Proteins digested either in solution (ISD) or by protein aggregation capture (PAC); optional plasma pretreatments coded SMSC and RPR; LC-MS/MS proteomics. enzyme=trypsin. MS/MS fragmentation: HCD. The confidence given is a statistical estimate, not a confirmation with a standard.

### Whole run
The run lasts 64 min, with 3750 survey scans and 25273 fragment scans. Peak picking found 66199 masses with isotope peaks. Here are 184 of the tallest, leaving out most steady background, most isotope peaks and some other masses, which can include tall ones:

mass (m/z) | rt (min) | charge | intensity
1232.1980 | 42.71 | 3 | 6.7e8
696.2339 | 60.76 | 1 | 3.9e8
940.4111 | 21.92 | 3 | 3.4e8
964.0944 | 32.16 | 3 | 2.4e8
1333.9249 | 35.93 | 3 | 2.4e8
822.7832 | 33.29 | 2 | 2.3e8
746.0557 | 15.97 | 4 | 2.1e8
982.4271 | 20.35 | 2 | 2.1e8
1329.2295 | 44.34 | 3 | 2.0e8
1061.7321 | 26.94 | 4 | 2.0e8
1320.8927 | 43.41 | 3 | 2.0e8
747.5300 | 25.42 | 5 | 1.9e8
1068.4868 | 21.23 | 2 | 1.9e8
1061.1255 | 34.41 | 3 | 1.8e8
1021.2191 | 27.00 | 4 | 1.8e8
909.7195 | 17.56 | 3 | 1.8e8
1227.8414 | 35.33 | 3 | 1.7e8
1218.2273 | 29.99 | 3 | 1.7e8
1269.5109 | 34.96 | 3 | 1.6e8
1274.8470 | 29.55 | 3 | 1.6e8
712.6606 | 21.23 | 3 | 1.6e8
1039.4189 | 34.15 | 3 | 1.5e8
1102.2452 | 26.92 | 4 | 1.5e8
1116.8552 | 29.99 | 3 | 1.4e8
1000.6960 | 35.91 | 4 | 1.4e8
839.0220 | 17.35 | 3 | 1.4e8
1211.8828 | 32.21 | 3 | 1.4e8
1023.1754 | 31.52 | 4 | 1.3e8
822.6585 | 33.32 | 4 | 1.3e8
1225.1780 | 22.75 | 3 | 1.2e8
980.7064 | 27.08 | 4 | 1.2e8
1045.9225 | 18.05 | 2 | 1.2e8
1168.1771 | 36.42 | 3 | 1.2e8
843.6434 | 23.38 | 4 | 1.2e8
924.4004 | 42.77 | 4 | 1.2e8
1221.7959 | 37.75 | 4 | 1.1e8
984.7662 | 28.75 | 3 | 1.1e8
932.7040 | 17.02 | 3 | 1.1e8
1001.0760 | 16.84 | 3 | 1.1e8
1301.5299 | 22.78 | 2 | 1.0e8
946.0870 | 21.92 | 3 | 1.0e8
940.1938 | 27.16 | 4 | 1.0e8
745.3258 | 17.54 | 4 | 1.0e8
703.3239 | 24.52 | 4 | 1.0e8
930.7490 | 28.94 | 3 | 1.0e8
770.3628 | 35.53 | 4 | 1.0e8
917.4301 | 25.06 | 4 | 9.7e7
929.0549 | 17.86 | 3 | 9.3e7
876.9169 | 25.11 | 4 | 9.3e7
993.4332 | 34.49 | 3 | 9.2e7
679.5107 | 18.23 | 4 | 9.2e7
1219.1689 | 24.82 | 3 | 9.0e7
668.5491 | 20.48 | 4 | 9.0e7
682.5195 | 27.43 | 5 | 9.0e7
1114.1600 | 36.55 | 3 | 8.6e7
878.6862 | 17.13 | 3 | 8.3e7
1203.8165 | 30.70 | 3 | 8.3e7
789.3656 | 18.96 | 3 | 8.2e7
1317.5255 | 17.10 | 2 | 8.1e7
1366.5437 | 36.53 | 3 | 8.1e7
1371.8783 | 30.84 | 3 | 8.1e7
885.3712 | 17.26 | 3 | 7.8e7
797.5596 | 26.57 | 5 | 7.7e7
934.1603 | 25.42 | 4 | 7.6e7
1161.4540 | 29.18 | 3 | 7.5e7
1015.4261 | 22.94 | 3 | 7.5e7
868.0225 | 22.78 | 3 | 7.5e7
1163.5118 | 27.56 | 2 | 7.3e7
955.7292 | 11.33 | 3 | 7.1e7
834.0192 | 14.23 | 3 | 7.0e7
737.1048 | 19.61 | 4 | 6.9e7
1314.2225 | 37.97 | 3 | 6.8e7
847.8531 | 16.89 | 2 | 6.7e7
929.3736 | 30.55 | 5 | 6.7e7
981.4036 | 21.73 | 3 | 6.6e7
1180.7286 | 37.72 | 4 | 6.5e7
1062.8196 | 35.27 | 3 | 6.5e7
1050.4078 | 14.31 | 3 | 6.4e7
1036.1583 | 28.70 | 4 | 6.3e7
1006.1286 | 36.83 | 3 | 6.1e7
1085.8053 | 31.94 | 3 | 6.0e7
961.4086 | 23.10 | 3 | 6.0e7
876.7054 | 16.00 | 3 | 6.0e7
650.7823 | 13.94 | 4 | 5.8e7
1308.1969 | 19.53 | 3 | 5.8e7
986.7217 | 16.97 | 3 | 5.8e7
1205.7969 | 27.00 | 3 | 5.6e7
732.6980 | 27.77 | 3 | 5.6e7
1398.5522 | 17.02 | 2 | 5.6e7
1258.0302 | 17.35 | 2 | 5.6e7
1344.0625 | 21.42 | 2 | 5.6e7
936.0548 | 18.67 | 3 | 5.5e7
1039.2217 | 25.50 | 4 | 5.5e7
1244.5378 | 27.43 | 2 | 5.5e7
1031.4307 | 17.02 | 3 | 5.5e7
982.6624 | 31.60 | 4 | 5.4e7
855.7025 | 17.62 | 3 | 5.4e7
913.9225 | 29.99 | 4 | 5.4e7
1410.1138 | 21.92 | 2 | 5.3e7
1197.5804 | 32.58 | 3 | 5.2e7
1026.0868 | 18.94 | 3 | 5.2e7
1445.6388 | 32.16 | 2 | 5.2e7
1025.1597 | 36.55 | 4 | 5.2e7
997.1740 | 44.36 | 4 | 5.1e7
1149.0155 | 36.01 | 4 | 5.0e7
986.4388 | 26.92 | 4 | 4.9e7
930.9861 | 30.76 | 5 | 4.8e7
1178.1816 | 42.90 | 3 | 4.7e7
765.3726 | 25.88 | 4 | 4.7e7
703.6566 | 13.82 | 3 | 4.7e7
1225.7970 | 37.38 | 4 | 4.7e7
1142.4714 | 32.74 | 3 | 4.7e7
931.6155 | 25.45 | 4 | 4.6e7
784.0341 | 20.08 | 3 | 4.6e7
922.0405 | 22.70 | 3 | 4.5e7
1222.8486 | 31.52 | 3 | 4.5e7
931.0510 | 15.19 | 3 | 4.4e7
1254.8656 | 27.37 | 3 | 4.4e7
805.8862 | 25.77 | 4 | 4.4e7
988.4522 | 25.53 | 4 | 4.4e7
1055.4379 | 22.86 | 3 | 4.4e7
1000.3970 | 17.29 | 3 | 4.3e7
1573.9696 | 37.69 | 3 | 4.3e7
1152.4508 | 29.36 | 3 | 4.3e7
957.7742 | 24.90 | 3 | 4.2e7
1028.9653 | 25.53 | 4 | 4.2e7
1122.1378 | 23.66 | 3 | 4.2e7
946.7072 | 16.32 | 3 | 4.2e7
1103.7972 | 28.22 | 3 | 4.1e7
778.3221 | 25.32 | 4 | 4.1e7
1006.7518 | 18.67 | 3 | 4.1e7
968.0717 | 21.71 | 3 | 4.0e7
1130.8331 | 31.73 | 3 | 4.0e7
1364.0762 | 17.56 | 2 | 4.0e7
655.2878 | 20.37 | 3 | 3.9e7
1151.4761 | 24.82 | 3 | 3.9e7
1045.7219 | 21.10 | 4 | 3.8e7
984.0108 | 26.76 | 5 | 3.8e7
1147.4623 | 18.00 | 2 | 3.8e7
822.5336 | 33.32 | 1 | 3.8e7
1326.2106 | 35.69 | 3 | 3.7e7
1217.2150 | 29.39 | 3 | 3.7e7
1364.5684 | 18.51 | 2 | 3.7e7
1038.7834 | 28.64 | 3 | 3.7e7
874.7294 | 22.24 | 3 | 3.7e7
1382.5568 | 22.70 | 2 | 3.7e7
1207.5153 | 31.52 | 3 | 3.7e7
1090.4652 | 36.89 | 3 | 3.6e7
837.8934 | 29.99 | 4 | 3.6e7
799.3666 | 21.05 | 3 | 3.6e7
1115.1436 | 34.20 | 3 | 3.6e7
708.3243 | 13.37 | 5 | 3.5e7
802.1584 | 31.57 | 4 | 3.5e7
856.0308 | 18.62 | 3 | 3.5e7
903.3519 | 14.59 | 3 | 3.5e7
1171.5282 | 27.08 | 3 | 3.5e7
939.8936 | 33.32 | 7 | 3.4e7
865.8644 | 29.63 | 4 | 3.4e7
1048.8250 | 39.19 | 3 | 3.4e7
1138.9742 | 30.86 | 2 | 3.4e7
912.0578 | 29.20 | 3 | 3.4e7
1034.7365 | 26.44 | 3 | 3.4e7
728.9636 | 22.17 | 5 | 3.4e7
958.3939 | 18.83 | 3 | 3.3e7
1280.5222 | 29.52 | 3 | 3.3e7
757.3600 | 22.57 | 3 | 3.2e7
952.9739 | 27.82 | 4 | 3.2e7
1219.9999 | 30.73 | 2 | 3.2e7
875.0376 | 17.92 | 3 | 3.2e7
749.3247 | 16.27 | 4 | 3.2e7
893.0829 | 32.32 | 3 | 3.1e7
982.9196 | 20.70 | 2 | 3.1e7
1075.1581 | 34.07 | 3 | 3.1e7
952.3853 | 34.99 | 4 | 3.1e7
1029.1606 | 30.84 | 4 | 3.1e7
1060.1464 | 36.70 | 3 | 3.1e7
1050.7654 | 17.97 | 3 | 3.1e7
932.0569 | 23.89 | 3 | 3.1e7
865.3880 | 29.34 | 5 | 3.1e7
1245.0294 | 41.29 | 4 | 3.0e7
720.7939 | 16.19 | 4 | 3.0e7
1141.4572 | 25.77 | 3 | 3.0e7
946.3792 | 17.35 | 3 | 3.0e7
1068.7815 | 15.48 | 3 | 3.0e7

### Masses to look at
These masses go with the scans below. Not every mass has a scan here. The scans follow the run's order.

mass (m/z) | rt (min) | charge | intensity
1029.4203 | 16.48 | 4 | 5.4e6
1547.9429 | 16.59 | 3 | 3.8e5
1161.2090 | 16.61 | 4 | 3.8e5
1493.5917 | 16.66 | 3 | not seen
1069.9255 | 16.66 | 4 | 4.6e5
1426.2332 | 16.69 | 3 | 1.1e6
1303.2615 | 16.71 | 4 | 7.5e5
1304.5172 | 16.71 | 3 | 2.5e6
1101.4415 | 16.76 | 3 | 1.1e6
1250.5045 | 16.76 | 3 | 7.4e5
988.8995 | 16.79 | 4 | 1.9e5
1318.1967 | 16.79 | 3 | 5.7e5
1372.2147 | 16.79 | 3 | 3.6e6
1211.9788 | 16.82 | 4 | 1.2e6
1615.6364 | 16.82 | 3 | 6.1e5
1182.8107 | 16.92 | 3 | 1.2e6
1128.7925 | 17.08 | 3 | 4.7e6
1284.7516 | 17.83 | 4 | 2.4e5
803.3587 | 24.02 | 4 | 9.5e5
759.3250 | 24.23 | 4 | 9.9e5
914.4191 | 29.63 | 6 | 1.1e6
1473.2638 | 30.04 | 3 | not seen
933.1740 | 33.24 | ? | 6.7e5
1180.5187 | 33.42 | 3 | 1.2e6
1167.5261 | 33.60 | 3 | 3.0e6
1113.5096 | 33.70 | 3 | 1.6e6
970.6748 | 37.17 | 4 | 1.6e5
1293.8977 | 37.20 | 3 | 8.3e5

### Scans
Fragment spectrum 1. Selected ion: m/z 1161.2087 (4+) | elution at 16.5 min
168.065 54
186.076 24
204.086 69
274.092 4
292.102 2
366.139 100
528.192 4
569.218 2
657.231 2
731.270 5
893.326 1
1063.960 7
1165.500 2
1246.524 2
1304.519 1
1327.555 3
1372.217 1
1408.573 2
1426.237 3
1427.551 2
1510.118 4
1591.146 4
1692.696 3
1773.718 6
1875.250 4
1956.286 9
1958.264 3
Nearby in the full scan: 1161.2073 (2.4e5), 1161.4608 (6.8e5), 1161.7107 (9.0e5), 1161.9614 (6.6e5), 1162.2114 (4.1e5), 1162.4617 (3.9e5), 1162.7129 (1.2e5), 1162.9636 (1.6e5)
Peaks accounted for: no assignments
Call: unidentified

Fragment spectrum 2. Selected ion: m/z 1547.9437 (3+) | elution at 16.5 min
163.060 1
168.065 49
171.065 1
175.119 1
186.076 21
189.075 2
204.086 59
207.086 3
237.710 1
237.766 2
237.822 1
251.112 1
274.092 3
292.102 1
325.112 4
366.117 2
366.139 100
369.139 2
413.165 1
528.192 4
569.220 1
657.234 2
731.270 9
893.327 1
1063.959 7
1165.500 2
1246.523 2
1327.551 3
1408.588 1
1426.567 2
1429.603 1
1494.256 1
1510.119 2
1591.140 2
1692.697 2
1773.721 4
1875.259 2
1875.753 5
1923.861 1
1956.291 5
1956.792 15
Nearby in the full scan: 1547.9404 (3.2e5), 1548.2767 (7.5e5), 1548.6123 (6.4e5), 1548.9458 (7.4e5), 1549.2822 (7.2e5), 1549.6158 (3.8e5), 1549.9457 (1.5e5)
Peaks accounted for: no assignments
Call: unassigned

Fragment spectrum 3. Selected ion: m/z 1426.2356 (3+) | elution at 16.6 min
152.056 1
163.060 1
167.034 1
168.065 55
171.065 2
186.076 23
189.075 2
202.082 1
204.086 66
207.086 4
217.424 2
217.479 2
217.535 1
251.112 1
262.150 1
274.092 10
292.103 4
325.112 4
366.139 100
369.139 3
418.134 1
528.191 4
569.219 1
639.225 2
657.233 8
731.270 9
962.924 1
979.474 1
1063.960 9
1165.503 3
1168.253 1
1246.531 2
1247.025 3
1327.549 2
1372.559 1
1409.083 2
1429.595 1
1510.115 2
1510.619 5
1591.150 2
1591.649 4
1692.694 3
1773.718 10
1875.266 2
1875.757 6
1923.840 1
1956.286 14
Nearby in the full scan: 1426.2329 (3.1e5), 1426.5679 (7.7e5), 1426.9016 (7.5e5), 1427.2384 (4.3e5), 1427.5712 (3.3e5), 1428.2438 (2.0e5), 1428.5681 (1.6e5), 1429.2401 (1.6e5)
Peaks accounted for: no assignments
Call: not identified

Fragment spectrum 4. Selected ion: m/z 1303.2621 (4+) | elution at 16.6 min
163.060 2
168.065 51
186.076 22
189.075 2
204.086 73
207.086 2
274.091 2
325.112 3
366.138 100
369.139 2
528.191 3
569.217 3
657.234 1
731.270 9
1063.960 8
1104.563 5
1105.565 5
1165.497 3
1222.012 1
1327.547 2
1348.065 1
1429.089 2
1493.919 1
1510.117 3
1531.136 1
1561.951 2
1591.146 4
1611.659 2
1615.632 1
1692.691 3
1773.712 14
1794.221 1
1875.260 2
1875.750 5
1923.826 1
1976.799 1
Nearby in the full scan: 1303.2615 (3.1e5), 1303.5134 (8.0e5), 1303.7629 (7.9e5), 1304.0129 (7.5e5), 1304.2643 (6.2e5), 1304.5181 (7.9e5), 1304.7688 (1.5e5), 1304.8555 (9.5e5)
Peaks accounted for: no assignments
Call: unidentified

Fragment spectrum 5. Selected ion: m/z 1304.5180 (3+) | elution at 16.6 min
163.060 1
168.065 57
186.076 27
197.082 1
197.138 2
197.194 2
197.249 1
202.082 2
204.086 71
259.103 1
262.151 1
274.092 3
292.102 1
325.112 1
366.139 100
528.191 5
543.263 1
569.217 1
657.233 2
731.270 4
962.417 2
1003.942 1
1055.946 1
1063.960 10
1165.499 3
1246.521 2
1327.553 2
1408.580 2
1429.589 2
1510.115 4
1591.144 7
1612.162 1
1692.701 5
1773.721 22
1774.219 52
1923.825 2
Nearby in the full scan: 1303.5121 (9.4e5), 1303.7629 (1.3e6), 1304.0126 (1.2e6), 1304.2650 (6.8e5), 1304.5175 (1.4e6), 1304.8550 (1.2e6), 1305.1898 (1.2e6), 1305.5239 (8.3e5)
Peaks accounted for: 262.151 [y2], 543.263 [y5], 202.082 [b2], 259.103 [b3], 168.065 [oxonium HexNAc-2H2O], 186.076 [oxonium HexNAc-H2O], 204.086 [oxonium HexNAc], 366.139 [oxonium HexHexNAc], 528.191 [oxonium Hex2HexNAc], 962.417 [Y0++], 1063.960 [Y1++], 1165.499 [Y2++], 1246.521 [Y3++], 1327.553 [Y4++], 1408.580 [Y5++], 1923.825 [Y0]
Call: NSGLYTC(cam)QANNSASGHSR, glycosylated (about 1988 Da of glycan, composition uncertain)
How sure: 90%

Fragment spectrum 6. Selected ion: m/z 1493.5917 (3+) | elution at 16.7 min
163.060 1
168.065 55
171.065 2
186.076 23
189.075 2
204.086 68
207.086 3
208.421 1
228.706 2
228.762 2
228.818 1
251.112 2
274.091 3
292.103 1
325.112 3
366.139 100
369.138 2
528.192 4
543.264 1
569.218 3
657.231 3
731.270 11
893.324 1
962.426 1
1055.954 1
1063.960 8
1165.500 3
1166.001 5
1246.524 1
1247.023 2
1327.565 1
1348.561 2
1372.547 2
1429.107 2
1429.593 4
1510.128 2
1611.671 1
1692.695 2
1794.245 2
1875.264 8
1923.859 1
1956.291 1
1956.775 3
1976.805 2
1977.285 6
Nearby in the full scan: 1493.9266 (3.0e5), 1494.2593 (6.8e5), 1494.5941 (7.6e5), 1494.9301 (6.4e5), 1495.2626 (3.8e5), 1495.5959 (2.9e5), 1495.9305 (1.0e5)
Peaks accounted for: no assignments
Call: unassigned

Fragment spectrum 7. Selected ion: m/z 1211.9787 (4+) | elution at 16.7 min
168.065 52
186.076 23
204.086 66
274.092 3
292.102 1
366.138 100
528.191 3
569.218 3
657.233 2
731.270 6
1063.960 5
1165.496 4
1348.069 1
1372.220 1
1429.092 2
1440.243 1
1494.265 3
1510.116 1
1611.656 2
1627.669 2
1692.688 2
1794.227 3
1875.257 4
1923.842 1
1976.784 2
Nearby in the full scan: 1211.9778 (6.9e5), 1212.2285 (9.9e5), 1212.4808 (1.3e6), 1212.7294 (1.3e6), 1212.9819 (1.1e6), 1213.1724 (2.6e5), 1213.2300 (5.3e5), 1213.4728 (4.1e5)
Peaks accounted for: no assignments
Call: no confident match

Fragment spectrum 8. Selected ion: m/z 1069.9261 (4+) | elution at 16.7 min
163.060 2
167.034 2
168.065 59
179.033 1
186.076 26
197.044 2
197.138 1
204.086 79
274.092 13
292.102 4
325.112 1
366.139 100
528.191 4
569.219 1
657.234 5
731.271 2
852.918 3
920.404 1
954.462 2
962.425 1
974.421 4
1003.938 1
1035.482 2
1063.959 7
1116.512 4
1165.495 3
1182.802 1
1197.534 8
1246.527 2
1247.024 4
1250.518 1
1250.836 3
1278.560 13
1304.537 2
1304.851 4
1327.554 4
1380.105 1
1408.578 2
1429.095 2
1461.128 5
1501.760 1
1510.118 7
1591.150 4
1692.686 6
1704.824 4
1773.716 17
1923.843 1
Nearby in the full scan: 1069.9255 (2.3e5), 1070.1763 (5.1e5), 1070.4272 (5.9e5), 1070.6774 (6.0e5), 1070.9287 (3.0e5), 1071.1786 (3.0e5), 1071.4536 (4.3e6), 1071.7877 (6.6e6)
Peaks accounted for: no assignments
Call: no peptide assigned

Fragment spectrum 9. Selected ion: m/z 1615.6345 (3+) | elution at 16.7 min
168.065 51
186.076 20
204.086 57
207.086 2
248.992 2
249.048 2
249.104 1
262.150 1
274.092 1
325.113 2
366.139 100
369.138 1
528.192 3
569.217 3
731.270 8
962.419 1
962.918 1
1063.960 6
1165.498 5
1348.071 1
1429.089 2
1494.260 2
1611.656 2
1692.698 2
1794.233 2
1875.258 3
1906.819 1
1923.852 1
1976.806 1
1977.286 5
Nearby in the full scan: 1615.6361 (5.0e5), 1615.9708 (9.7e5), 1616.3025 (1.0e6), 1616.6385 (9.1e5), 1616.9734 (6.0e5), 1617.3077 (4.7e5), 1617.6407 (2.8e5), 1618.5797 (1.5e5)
Peaks accounted for: no assignments
Call: none found

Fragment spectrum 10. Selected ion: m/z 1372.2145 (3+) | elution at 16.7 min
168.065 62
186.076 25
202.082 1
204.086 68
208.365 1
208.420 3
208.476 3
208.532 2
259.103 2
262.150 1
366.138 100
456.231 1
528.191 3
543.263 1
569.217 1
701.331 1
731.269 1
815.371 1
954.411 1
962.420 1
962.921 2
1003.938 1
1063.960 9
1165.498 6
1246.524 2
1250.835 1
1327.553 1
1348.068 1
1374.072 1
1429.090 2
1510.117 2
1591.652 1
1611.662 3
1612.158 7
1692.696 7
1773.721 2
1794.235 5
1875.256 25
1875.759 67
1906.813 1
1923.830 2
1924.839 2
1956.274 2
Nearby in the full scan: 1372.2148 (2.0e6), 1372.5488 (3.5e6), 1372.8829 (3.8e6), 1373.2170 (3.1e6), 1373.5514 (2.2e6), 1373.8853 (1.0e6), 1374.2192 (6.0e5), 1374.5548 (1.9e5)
Peaks accounted for: 262.150 [y2], 456.231 [y4], 543.263 [y5], 701.331 [y7], 815.371 [y8], 202.082 [b2], 259.103 [b3], 168.065 [oxonium HexNAc-2H2O], 186.076 [oxonium HexNAc-H2O], 204.086 [oxonium HexNAc], 366.138 [oxonium HexHexNAc], 528.191 [oxonium Hex2HexNAc], 962.420 [Y0++], 1063.960 [Y1++], 1165.498 [Y2++], 1246.524 [Y3++], 1327.553 [Y4++], 1923.830 [Y0], 962.921 [Y0++ 13C], 1924.839 [Y0 13C]
Call: NSGLYTC(cam)QAN(HexNAc6Hex6)NSASGHSR
How sure: 90%

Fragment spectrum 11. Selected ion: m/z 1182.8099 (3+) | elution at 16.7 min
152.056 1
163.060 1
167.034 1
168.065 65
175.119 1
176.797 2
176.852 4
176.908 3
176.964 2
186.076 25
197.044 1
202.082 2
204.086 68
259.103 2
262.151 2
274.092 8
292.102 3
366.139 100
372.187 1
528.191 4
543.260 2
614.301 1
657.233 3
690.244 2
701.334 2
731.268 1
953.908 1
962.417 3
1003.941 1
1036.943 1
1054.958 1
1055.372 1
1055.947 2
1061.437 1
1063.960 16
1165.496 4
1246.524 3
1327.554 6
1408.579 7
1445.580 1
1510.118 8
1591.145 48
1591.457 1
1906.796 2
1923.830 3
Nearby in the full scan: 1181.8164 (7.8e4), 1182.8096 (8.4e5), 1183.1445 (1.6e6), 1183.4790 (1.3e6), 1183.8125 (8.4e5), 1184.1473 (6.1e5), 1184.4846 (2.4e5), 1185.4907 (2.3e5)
Peaks accounted for: 175.119 [y1], 262.151 [y2], 543.260 [y5], 614.301 [y6], 701.334 [y7], 202.082 [b2], 259.103 [b3], 372.187 [b4], 168.065 [oxonium HexNAc-2H2O], 186.076 [oxonium HexNAc-H2O], 204.086 [oxonium HexNAc], 366.139 [oxonium HexHexNAc], 528.191 [oxonium Hex2HexNAc], 962.417 [Y0++], 1063.960 [Y1++], 1165.496 [Y2++], 1246.524 [Y3++], 1327.554 [Y4++], 1408.579 [Y5++], 1923.830 [Y0]
Call: NSGLYTC(cam)QANNSASGHSR plus an N-glycan near 1623 Da; its composition is open
How sure: 90%

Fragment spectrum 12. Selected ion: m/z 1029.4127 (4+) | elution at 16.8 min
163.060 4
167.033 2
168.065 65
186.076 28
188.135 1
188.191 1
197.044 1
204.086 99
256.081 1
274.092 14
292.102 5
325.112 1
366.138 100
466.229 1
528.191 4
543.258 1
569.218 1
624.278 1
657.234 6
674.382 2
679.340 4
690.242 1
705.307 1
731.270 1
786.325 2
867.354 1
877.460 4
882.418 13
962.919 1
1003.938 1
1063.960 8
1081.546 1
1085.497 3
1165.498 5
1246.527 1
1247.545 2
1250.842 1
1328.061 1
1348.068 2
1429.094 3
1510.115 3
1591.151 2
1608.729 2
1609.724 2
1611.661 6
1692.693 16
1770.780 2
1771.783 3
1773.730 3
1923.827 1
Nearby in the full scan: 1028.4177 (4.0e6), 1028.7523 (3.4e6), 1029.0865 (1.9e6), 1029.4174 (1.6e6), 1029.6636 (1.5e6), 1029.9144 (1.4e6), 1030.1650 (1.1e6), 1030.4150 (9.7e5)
Peaks accounted for: no assignments
Call: no confident match

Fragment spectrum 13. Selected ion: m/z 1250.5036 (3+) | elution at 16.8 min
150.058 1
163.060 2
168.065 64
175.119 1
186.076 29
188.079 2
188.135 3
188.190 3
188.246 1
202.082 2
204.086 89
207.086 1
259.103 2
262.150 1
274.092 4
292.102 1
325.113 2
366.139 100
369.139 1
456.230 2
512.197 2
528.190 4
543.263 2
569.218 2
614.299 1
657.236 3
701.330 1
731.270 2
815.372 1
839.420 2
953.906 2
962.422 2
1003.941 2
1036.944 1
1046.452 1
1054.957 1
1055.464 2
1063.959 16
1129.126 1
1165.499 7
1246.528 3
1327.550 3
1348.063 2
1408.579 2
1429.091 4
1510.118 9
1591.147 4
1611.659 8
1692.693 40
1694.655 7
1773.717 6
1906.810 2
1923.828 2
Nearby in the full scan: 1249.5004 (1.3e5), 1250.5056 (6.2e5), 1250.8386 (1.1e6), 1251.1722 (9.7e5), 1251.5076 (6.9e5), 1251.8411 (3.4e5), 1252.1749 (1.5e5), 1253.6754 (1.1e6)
Peaks accounted for: 175.119 [y1], 262.150 [y2], 456.230 [y4], 543.263 [y5], 614.299 [y6], 701.330 [y7], 815.372 [y8], 202.082 [b2], 259.103 [b3], 168.065 [oxonium HexNAc-2H2O], 186.076 [oxonium HexNAc-H2O], 204.086 [oxonium HexNAc], 366.139 [oxonium HexHexNAc], 528.190 [oxonium Hex2HexNAc], 962.422 [Y0++], 1063.959 [Y1++], 1165.499 [Y2++], 1246.528 [Y3++], 1327.550 [Y4++], 1408.579 [Y5++], 1923.828 [Y0]
Call: NSGLYTC(cam)QANNSASGHSR carrying about 1826 Da of N-glycan of unsettled composition
How sure: 90%

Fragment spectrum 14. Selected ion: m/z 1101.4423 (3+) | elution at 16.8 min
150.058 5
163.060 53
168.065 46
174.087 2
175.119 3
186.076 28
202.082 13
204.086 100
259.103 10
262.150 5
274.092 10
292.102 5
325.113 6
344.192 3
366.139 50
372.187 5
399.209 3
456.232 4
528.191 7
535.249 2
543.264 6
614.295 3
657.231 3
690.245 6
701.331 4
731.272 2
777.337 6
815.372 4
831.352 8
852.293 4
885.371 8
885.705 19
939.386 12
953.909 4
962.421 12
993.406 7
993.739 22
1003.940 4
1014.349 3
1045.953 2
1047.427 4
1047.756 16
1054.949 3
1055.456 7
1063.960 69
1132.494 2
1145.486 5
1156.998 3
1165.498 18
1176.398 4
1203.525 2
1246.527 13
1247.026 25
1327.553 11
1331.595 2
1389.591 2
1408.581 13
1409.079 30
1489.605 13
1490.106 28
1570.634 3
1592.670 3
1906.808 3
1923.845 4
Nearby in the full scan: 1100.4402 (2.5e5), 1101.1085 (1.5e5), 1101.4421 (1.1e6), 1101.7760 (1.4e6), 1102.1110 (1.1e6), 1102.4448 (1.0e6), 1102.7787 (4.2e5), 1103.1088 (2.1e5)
Peaks accounted for: 175.119 [y1], 262.150 [y2], 399.209 [y3], 456.232 [y4], 543.264 [y5], 614.295 [y6], 701.331 [y7], 815.372 [y8], 1389.591 [y13], 202.082 [b2], 259.103 [b3], 372.187 [b4], 535.249 [b5], 174.087 [a2], 344.192 [a4], 168.065 [oxonium HexNAc-2H2O], 186.076 [oxonium HexNAc-H2O], 204.086 [oxonium HexNAc], 366.139 [oxonium HexHexNAc], 528.191 [oxonium Hex2HexNAc], 777.337 [Y2+++], 831.352 [Y3+++], 885.371 [Y4+++], 939.386 [Y5+++], 962.421 [Y0++], 1063.960 [Y1++], 1165.498 [Y2++], 1246.527 [Y3++], 1327.553 [Y4++], 1408.581 [Y5++], 1923.845 [Y0], 885.705 [Y4+++ 13C], 1247.026 [Y3++ 13C], 1409.079 [Y5++ 13C]
Call: NSGLYTC(cam)QANNSASGHSR carrying about 1378 Da of N-glycan of unsettled composition
How sure: 90%

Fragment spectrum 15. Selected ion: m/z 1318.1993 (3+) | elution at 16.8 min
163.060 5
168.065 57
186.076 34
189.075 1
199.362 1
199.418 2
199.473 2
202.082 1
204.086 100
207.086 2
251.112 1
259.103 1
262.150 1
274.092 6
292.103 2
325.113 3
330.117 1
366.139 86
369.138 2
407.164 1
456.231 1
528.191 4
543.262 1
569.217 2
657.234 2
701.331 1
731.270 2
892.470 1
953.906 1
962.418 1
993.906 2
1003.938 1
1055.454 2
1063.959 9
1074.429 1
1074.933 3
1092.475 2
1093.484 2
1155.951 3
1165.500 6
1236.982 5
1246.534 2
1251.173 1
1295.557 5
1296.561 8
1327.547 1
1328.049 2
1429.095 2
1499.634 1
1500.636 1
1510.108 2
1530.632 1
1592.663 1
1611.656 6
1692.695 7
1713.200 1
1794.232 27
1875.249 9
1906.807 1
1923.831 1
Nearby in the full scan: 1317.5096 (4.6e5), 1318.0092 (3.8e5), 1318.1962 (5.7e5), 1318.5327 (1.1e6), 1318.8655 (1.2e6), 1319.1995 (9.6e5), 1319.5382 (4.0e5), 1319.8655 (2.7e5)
Peaks accounted for: 262.150 [y2], 456.231 [y4], 543.262 [y5], 701.331 [y7], 202.082 [b2], 259.103 [b3], 168.065 [oxonium HexNAc-2H2O], 186.076 [oxonium HexNAc-H2O], 204.086 [oxonium HexNAc], 366.139 [oxonium HexHexNAc], 528.191 [oxonium Hex2HexNAc], 962.418 [Y0++], 1063.959 [Y1++], 1165.500 [Y2++], 1246.534 [Y3++], 1327.547 [Y4++], 1923.831 [Y0], 1328.049 [Y4++ 13C]
Call: NSGLYTC(cam)QANNSASGHSR, glycosylated (about 2029 Da of glycan, composition uncertain)
How sure: 90%

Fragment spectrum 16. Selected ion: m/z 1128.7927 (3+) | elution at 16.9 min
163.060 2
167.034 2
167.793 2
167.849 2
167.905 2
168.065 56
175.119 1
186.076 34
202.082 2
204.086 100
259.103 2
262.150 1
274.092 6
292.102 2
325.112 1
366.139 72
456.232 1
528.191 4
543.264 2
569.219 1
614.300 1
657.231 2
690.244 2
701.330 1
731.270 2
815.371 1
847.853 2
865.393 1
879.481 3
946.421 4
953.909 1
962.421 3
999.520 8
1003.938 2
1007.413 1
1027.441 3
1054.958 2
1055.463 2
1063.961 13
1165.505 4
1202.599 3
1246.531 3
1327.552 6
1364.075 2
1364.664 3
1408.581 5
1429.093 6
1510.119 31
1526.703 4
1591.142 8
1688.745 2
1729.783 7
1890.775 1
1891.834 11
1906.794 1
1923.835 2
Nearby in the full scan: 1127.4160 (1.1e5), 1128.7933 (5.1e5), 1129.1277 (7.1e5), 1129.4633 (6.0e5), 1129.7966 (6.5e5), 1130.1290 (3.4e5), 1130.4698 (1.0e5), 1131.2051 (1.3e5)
Peaks accounted for: 175.119 [y1], 262.150 [y2], 456.232 [y4], 543.264 [y5], 614.300 [y6], 701.330 [y7], 815.371 [y8], 202.082 [b2], 259.103 [b3], 168.065 [oxonium HexNAc-2H2O], 186.076 [oxonium HexNAc-H2O], 204.086 [oxonium HexNAc], 366.139 [oxonium HexHexNAc], 528.191 [oxonium Hex2HexNAc], 962.421 [Y0++], 1063.961 [Y1++], 1165.505 [Y2++], 1246.531 [Y3++], 1327.552 [Y4++], 1408.581 [Y5++], 1923.835 [Y0]
Call: NSGLYTC(cam)QANNSASGHSR carrying about 1461 Da of N-glycan of unsettled composition
How sure: 90%

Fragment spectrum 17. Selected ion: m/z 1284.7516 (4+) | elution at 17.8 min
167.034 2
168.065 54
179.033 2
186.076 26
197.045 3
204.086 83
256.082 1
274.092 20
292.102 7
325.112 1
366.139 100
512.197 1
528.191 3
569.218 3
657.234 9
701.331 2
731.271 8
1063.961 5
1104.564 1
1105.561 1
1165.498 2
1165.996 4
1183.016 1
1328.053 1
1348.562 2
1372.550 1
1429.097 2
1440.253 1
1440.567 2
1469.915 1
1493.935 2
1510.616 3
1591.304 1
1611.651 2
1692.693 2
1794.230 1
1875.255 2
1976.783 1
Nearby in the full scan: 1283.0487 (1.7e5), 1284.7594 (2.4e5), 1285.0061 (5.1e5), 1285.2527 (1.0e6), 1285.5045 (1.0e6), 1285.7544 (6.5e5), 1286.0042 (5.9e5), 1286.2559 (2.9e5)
Peaks accounted for: no assignments
Call: no confident match

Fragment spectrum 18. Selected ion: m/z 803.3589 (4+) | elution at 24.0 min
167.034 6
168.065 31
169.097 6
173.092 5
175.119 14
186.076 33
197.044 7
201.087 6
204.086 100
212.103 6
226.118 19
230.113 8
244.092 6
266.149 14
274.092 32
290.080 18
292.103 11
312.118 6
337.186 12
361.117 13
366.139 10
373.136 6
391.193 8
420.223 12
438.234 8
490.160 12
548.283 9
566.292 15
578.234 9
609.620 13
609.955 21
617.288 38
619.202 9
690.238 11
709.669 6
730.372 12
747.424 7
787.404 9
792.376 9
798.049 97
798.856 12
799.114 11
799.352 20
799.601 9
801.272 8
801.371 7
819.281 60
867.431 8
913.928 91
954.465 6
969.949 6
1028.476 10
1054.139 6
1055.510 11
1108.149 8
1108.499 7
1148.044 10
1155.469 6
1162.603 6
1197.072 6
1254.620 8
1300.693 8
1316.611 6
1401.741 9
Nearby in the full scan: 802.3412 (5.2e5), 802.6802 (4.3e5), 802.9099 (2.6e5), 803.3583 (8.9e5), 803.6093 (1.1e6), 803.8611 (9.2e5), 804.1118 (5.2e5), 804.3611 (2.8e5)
Peaks accounted for: 175.119 [y1], 391.193 [y3], 617.288 [y5], 730.372 [y6], 867.431 [y7], 954.465 [y8], 1055.510 [y9], 801.371 [y14++], 913.928 [y16++], 609.620 [y16+++], 1028.476 [y18++], 709.669 [y19+++], 1148.044 [y21++], 798.049 [y22+++], 290.080 [b2], 361.117 [b3], 490.160 [b4], 619.202 [b5], 690.238 [b6], 819.281 [b7], 1155.469 [b11], 801.272 [b7-H2O], 798.856 [parent-H2O++++], 169.097 [internal PA], 173.092 [internal AT], 201.087 [internal EA], 212.103 [internal TQ-H2O], 226.118 [internal QP], 230.113 [internal TQ], 266.149 [internal PPA], 337.186 [internal PPAA], 438.234 [internal PPAAT], 566.292 [internal PPAATQ], 609.955 [y16+++ 13C], 799.114 [parent-H2O++++ 13C]
Call: C(cam)EAEEAEPPAATQPQTSETQTSHLPESER
How sure: 99%

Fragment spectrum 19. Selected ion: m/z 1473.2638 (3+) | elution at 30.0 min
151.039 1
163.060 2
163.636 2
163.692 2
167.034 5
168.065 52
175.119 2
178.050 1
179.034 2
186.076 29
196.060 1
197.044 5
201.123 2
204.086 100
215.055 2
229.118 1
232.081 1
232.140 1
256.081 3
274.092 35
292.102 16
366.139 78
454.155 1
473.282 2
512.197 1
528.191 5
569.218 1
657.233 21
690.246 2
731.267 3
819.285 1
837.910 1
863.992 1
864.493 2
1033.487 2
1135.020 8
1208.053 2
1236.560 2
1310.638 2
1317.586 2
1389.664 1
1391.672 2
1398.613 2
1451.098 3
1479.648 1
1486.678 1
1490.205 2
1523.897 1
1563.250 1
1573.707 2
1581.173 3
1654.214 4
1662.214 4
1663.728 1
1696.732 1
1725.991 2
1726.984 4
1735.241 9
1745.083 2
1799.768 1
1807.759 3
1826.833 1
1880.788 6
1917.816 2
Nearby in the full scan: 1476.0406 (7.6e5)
Peaks accounted for: no assignments
Call: none found

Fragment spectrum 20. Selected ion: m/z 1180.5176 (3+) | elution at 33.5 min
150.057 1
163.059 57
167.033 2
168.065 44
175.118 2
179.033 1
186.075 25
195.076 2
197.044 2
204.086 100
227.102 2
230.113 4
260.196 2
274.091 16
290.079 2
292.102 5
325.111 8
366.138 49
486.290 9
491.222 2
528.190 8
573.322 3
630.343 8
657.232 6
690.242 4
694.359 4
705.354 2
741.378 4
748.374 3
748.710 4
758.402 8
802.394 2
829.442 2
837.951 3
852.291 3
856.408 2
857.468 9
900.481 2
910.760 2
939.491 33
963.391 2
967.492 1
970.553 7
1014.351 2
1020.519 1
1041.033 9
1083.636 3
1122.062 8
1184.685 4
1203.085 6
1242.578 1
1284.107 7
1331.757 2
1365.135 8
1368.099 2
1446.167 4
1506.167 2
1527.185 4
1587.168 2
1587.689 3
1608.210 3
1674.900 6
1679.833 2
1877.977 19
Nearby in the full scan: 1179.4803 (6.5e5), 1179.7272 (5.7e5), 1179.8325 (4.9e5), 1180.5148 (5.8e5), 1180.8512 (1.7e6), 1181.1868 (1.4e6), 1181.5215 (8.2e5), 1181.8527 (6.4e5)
Peaks accounted for: 260.196 [y2], 486.290 [y4], 573.322 [y5], 630.343 [y6], 758.402 [y7], 857.468 [y8], 970.553 [y9], 1083.636 [y10], 1184.685 [y11], 1331.757 [y12], 230.113 [b2], 491.222 [b4], 705.354 [b6], 741.378 [y7-NH3], 900.481 [b8-NH3], 168.065 [oxonium HexNAc-2H2O], 186.075 [oxonium HexNAc-H2O], 204.086 [oxonium HexNAc], 366.138 [oxonium HexHexNAc], 528.190 [oxonium Hex2HexNAc], 694.359 [Y2+++], 748.374 [Y3+++], 802.394 [Y4+++], 837.951 [Y0++], 856.408 [Y5+++], 939.491 [Y1++], 1041.033 [Y2++], 1122.062 [Y3++], 1203.085 [Y4++], 1284.107 [Y5++], 1674.900 [Y0], 1877.977 [Y1], 227.102 [internal PE], 748.710 [Y3+++ 13C]
Call: TQNFTLLVQGSPELK, glycosylated (about 1865 Da of glycan, composition uncertain)
How sure: 90%

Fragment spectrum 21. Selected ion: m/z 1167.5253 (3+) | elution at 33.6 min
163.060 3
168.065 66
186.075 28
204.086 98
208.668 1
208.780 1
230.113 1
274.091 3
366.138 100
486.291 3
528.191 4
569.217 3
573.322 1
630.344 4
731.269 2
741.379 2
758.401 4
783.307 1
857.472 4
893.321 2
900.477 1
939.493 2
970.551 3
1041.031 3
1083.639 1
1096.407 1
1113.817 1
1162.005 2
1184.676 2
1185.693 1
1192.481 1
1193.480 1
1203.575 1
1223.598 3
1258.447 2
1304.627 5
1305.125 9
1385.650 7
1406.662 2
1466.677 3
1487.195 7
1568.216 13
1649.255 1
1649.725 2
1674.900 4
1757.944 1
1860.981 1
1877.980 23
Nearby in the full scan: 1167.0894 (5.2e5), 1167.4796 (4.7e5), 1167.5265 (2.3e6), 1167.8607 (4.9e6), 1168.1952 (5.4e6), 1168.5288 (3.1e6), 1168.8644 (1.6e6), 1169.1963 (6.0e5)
Peaks accounted for: 486.291 [y4], 573.322 [y5], 630.344 [y6], 758.401 [y7], 857.472 [y8], 970.551 [y9], 1083.639 [y10], 1184.676 [y11], 230.113 [b2], 741.379 [y7-NH3], 900.477 [b8-NH3], 168.065 [oxonium HexNAc-2H2O], 186.075 [oxonium HexNAc-H2O], 204.086 [oxonium HexNAc], 366.138 [oxonium HexHexNAc], 528.191 [oxonium Hex2HexNAc], 939.493 [Y1++], 1041.031 [Y2++], 1674.900 [Y0], 1877.980 [Y1]
Call: TQN(HexNAc5Hex5)FTLLVQGSPELK
How sure: 90%

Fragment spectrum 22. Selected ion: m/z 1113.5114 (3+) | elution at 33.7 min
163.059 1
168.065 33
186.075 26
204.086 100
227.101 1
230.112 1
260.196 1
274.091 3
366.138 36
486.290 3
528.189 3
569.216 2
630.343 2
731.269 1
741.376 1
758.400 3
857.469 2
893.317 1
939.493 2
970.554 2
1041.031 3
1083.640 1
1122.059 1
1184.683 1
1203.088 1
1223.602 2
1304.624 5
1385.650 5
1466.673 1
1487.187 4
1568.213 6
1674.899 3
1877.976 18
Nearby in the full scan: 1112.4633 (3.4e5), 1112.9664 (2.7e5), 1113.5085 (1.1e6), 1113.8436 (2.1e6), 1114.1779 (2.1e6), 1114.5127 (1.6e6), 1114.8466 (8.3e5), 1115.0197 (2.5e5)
Peaks accounted for: 260.196 [y2], 486.290 [y4], 630.343 [y6], 758.400 [y7], 857.469 [y8], 970.554 [y9], 1083.640 [y10], 1184.683 [y11], 230.112 [b2], 741.376 [y7-NH3], 168.065 [oxonium HexNAc-2H2O], 186.075 [oxonium HexNAc-H2O], 204.086 [oxonium HexNAc], 366.138 [oxonium HexHexNAc], 528.189 [oxonium Hex2HexNAc], 939.493 [Y1++], 1041.031 [Y2++], 1122.059 [Y3++], 1203.088 [Y4++], 1674.899 [Y0], 1877.976 [Y1], 227.101 [internal PE]
Call: TQN(HexNAc5Hex4)FTLLVQGSPELK
How sure: 90%

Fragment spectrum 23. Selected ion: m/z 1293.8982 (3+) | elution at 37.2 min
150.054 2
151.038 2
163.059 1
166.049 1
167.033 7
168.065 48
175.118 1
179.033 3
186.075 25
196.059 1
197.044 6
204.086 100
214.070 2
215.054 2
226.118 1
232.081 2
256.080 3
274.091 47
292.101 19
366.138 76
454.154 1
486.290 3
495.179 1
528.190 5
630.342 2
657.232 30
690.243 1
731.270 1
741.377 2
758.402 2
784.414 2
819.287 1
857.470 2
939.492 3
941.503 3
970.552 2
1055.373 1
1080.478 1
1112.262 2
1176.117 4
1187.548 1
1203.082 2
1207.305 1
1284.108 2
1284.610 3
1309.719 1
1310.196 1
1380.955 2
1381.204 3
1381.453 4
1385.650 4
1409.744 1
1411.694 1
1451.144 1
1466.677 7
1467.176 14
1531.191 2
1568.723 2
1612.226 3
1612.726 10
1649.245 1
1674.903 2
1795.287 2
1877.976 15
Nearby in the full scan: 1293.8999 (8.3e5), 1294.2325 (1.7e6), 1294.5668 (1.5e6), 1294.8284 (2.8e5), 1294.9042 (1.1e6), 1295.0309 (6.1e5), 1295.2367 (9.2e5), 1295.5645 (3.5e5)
Peaks accounted for: 486.290 [y4], 630.342 [y6], 758.402 [y7], 857.470 [y8], 970.552 [y9], 741.377 [y7-NH3], 168.065 [oxonium HexNAc-2H2O], 186.075 [oxonium HexNAc-H2O], 204.086 [oxonium HexNAc], 274.091 [oxonium NeuAc-H2O], 292.101 [oxonium NeuAc], 366.138 [oxonium HexHexNAc], 528.190 [oxonium Hex2HexNAc], 657.232 [oxonium HexHexNAcNeuAc], 939.492 [Y1++], 1203.082 [Y4++], 1284.108 [Y5++], 1674.903 [Y0], 1877.976 [Y1], 1284.610 [Y5++ 13C]
Call: TQN(HexNAc4Hex5NeuAc2)FTLLVQGSPELK
How sure: 90%

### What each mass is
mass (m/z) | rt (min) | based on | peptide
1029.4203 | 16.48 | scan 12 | unassigned
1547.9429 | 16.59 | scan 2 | unassigned
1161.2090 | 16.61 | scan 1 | unassigned
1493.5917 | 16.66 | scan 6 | unassigned
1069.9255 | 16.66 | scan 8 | unassigned
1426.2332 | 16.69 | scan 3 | unassigned
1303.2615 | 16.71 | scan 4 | unassigned
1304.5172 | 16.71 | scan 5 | NSGLYTC(cam)QANNSASGHSR carrying about 1988 Da of N-glycan of unsettled composition
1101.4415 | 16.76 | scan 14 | NSGLYTC(cam)QANNSASGHSR with an N-glycan of about 1378 Da, composition not settled
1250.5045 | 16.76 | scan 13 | NSGLYTC(cam)QANNSASGHSR with an N-glycan of about 1826 Da, composition not settled
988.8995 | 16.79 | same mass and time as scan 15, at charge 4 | NSGLYTC(cam)QANNSASGHSR with an N-glycan of about 2029 Da, composition not settled
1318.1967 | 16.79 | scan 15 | NSGLYTC(cam)QANNSASGHSR plus an N-glycan near 2029 Da; its composition is open
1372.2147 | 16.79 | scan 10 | NSGLYTC(cam)QAN(HexNAc6Hex6)NSASGHSR
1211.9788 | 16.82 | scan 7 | unassigned
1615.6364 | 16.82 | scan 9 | unassigned
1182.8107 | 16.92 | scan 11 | NSGLYTC(cam)QANNSASGHSR with an N-glycan of about 1623 Da, composition not settled
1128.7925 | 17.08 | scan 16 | NSGLYTC(cam)QANNSASGHSR carrying about 1461 Da of N-glycan of unsettled composition
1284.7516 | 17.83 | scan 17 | unassigned
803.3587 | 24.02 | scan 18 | C(cam)EAEEAEPPAATQPQTSETQTSHLPESER
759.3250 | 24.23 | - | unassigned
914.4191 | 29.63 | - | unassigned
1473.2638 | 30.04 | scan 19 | unassigned
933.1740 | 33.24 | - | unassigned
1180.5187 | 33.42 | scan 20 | TQNFTLLVQGSPELK, glycosylated (about 1865 Da of glycan, composition uncertain)
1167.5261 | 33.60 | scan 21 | TQN(HexNAc5Hex5)FTLLVQGSPELK
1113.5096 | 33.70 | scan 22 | TQN(HexNAc5Hex4)FTLLVQGSPELK
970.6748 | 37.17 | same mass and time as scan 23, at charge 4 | TQN(HexNAc4Hex5NeuAc2)FTLLVQGSPELK
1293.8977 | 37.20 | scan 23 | TQN(HexNAc4Hex5NeuAc2)FTLLVQGSPELK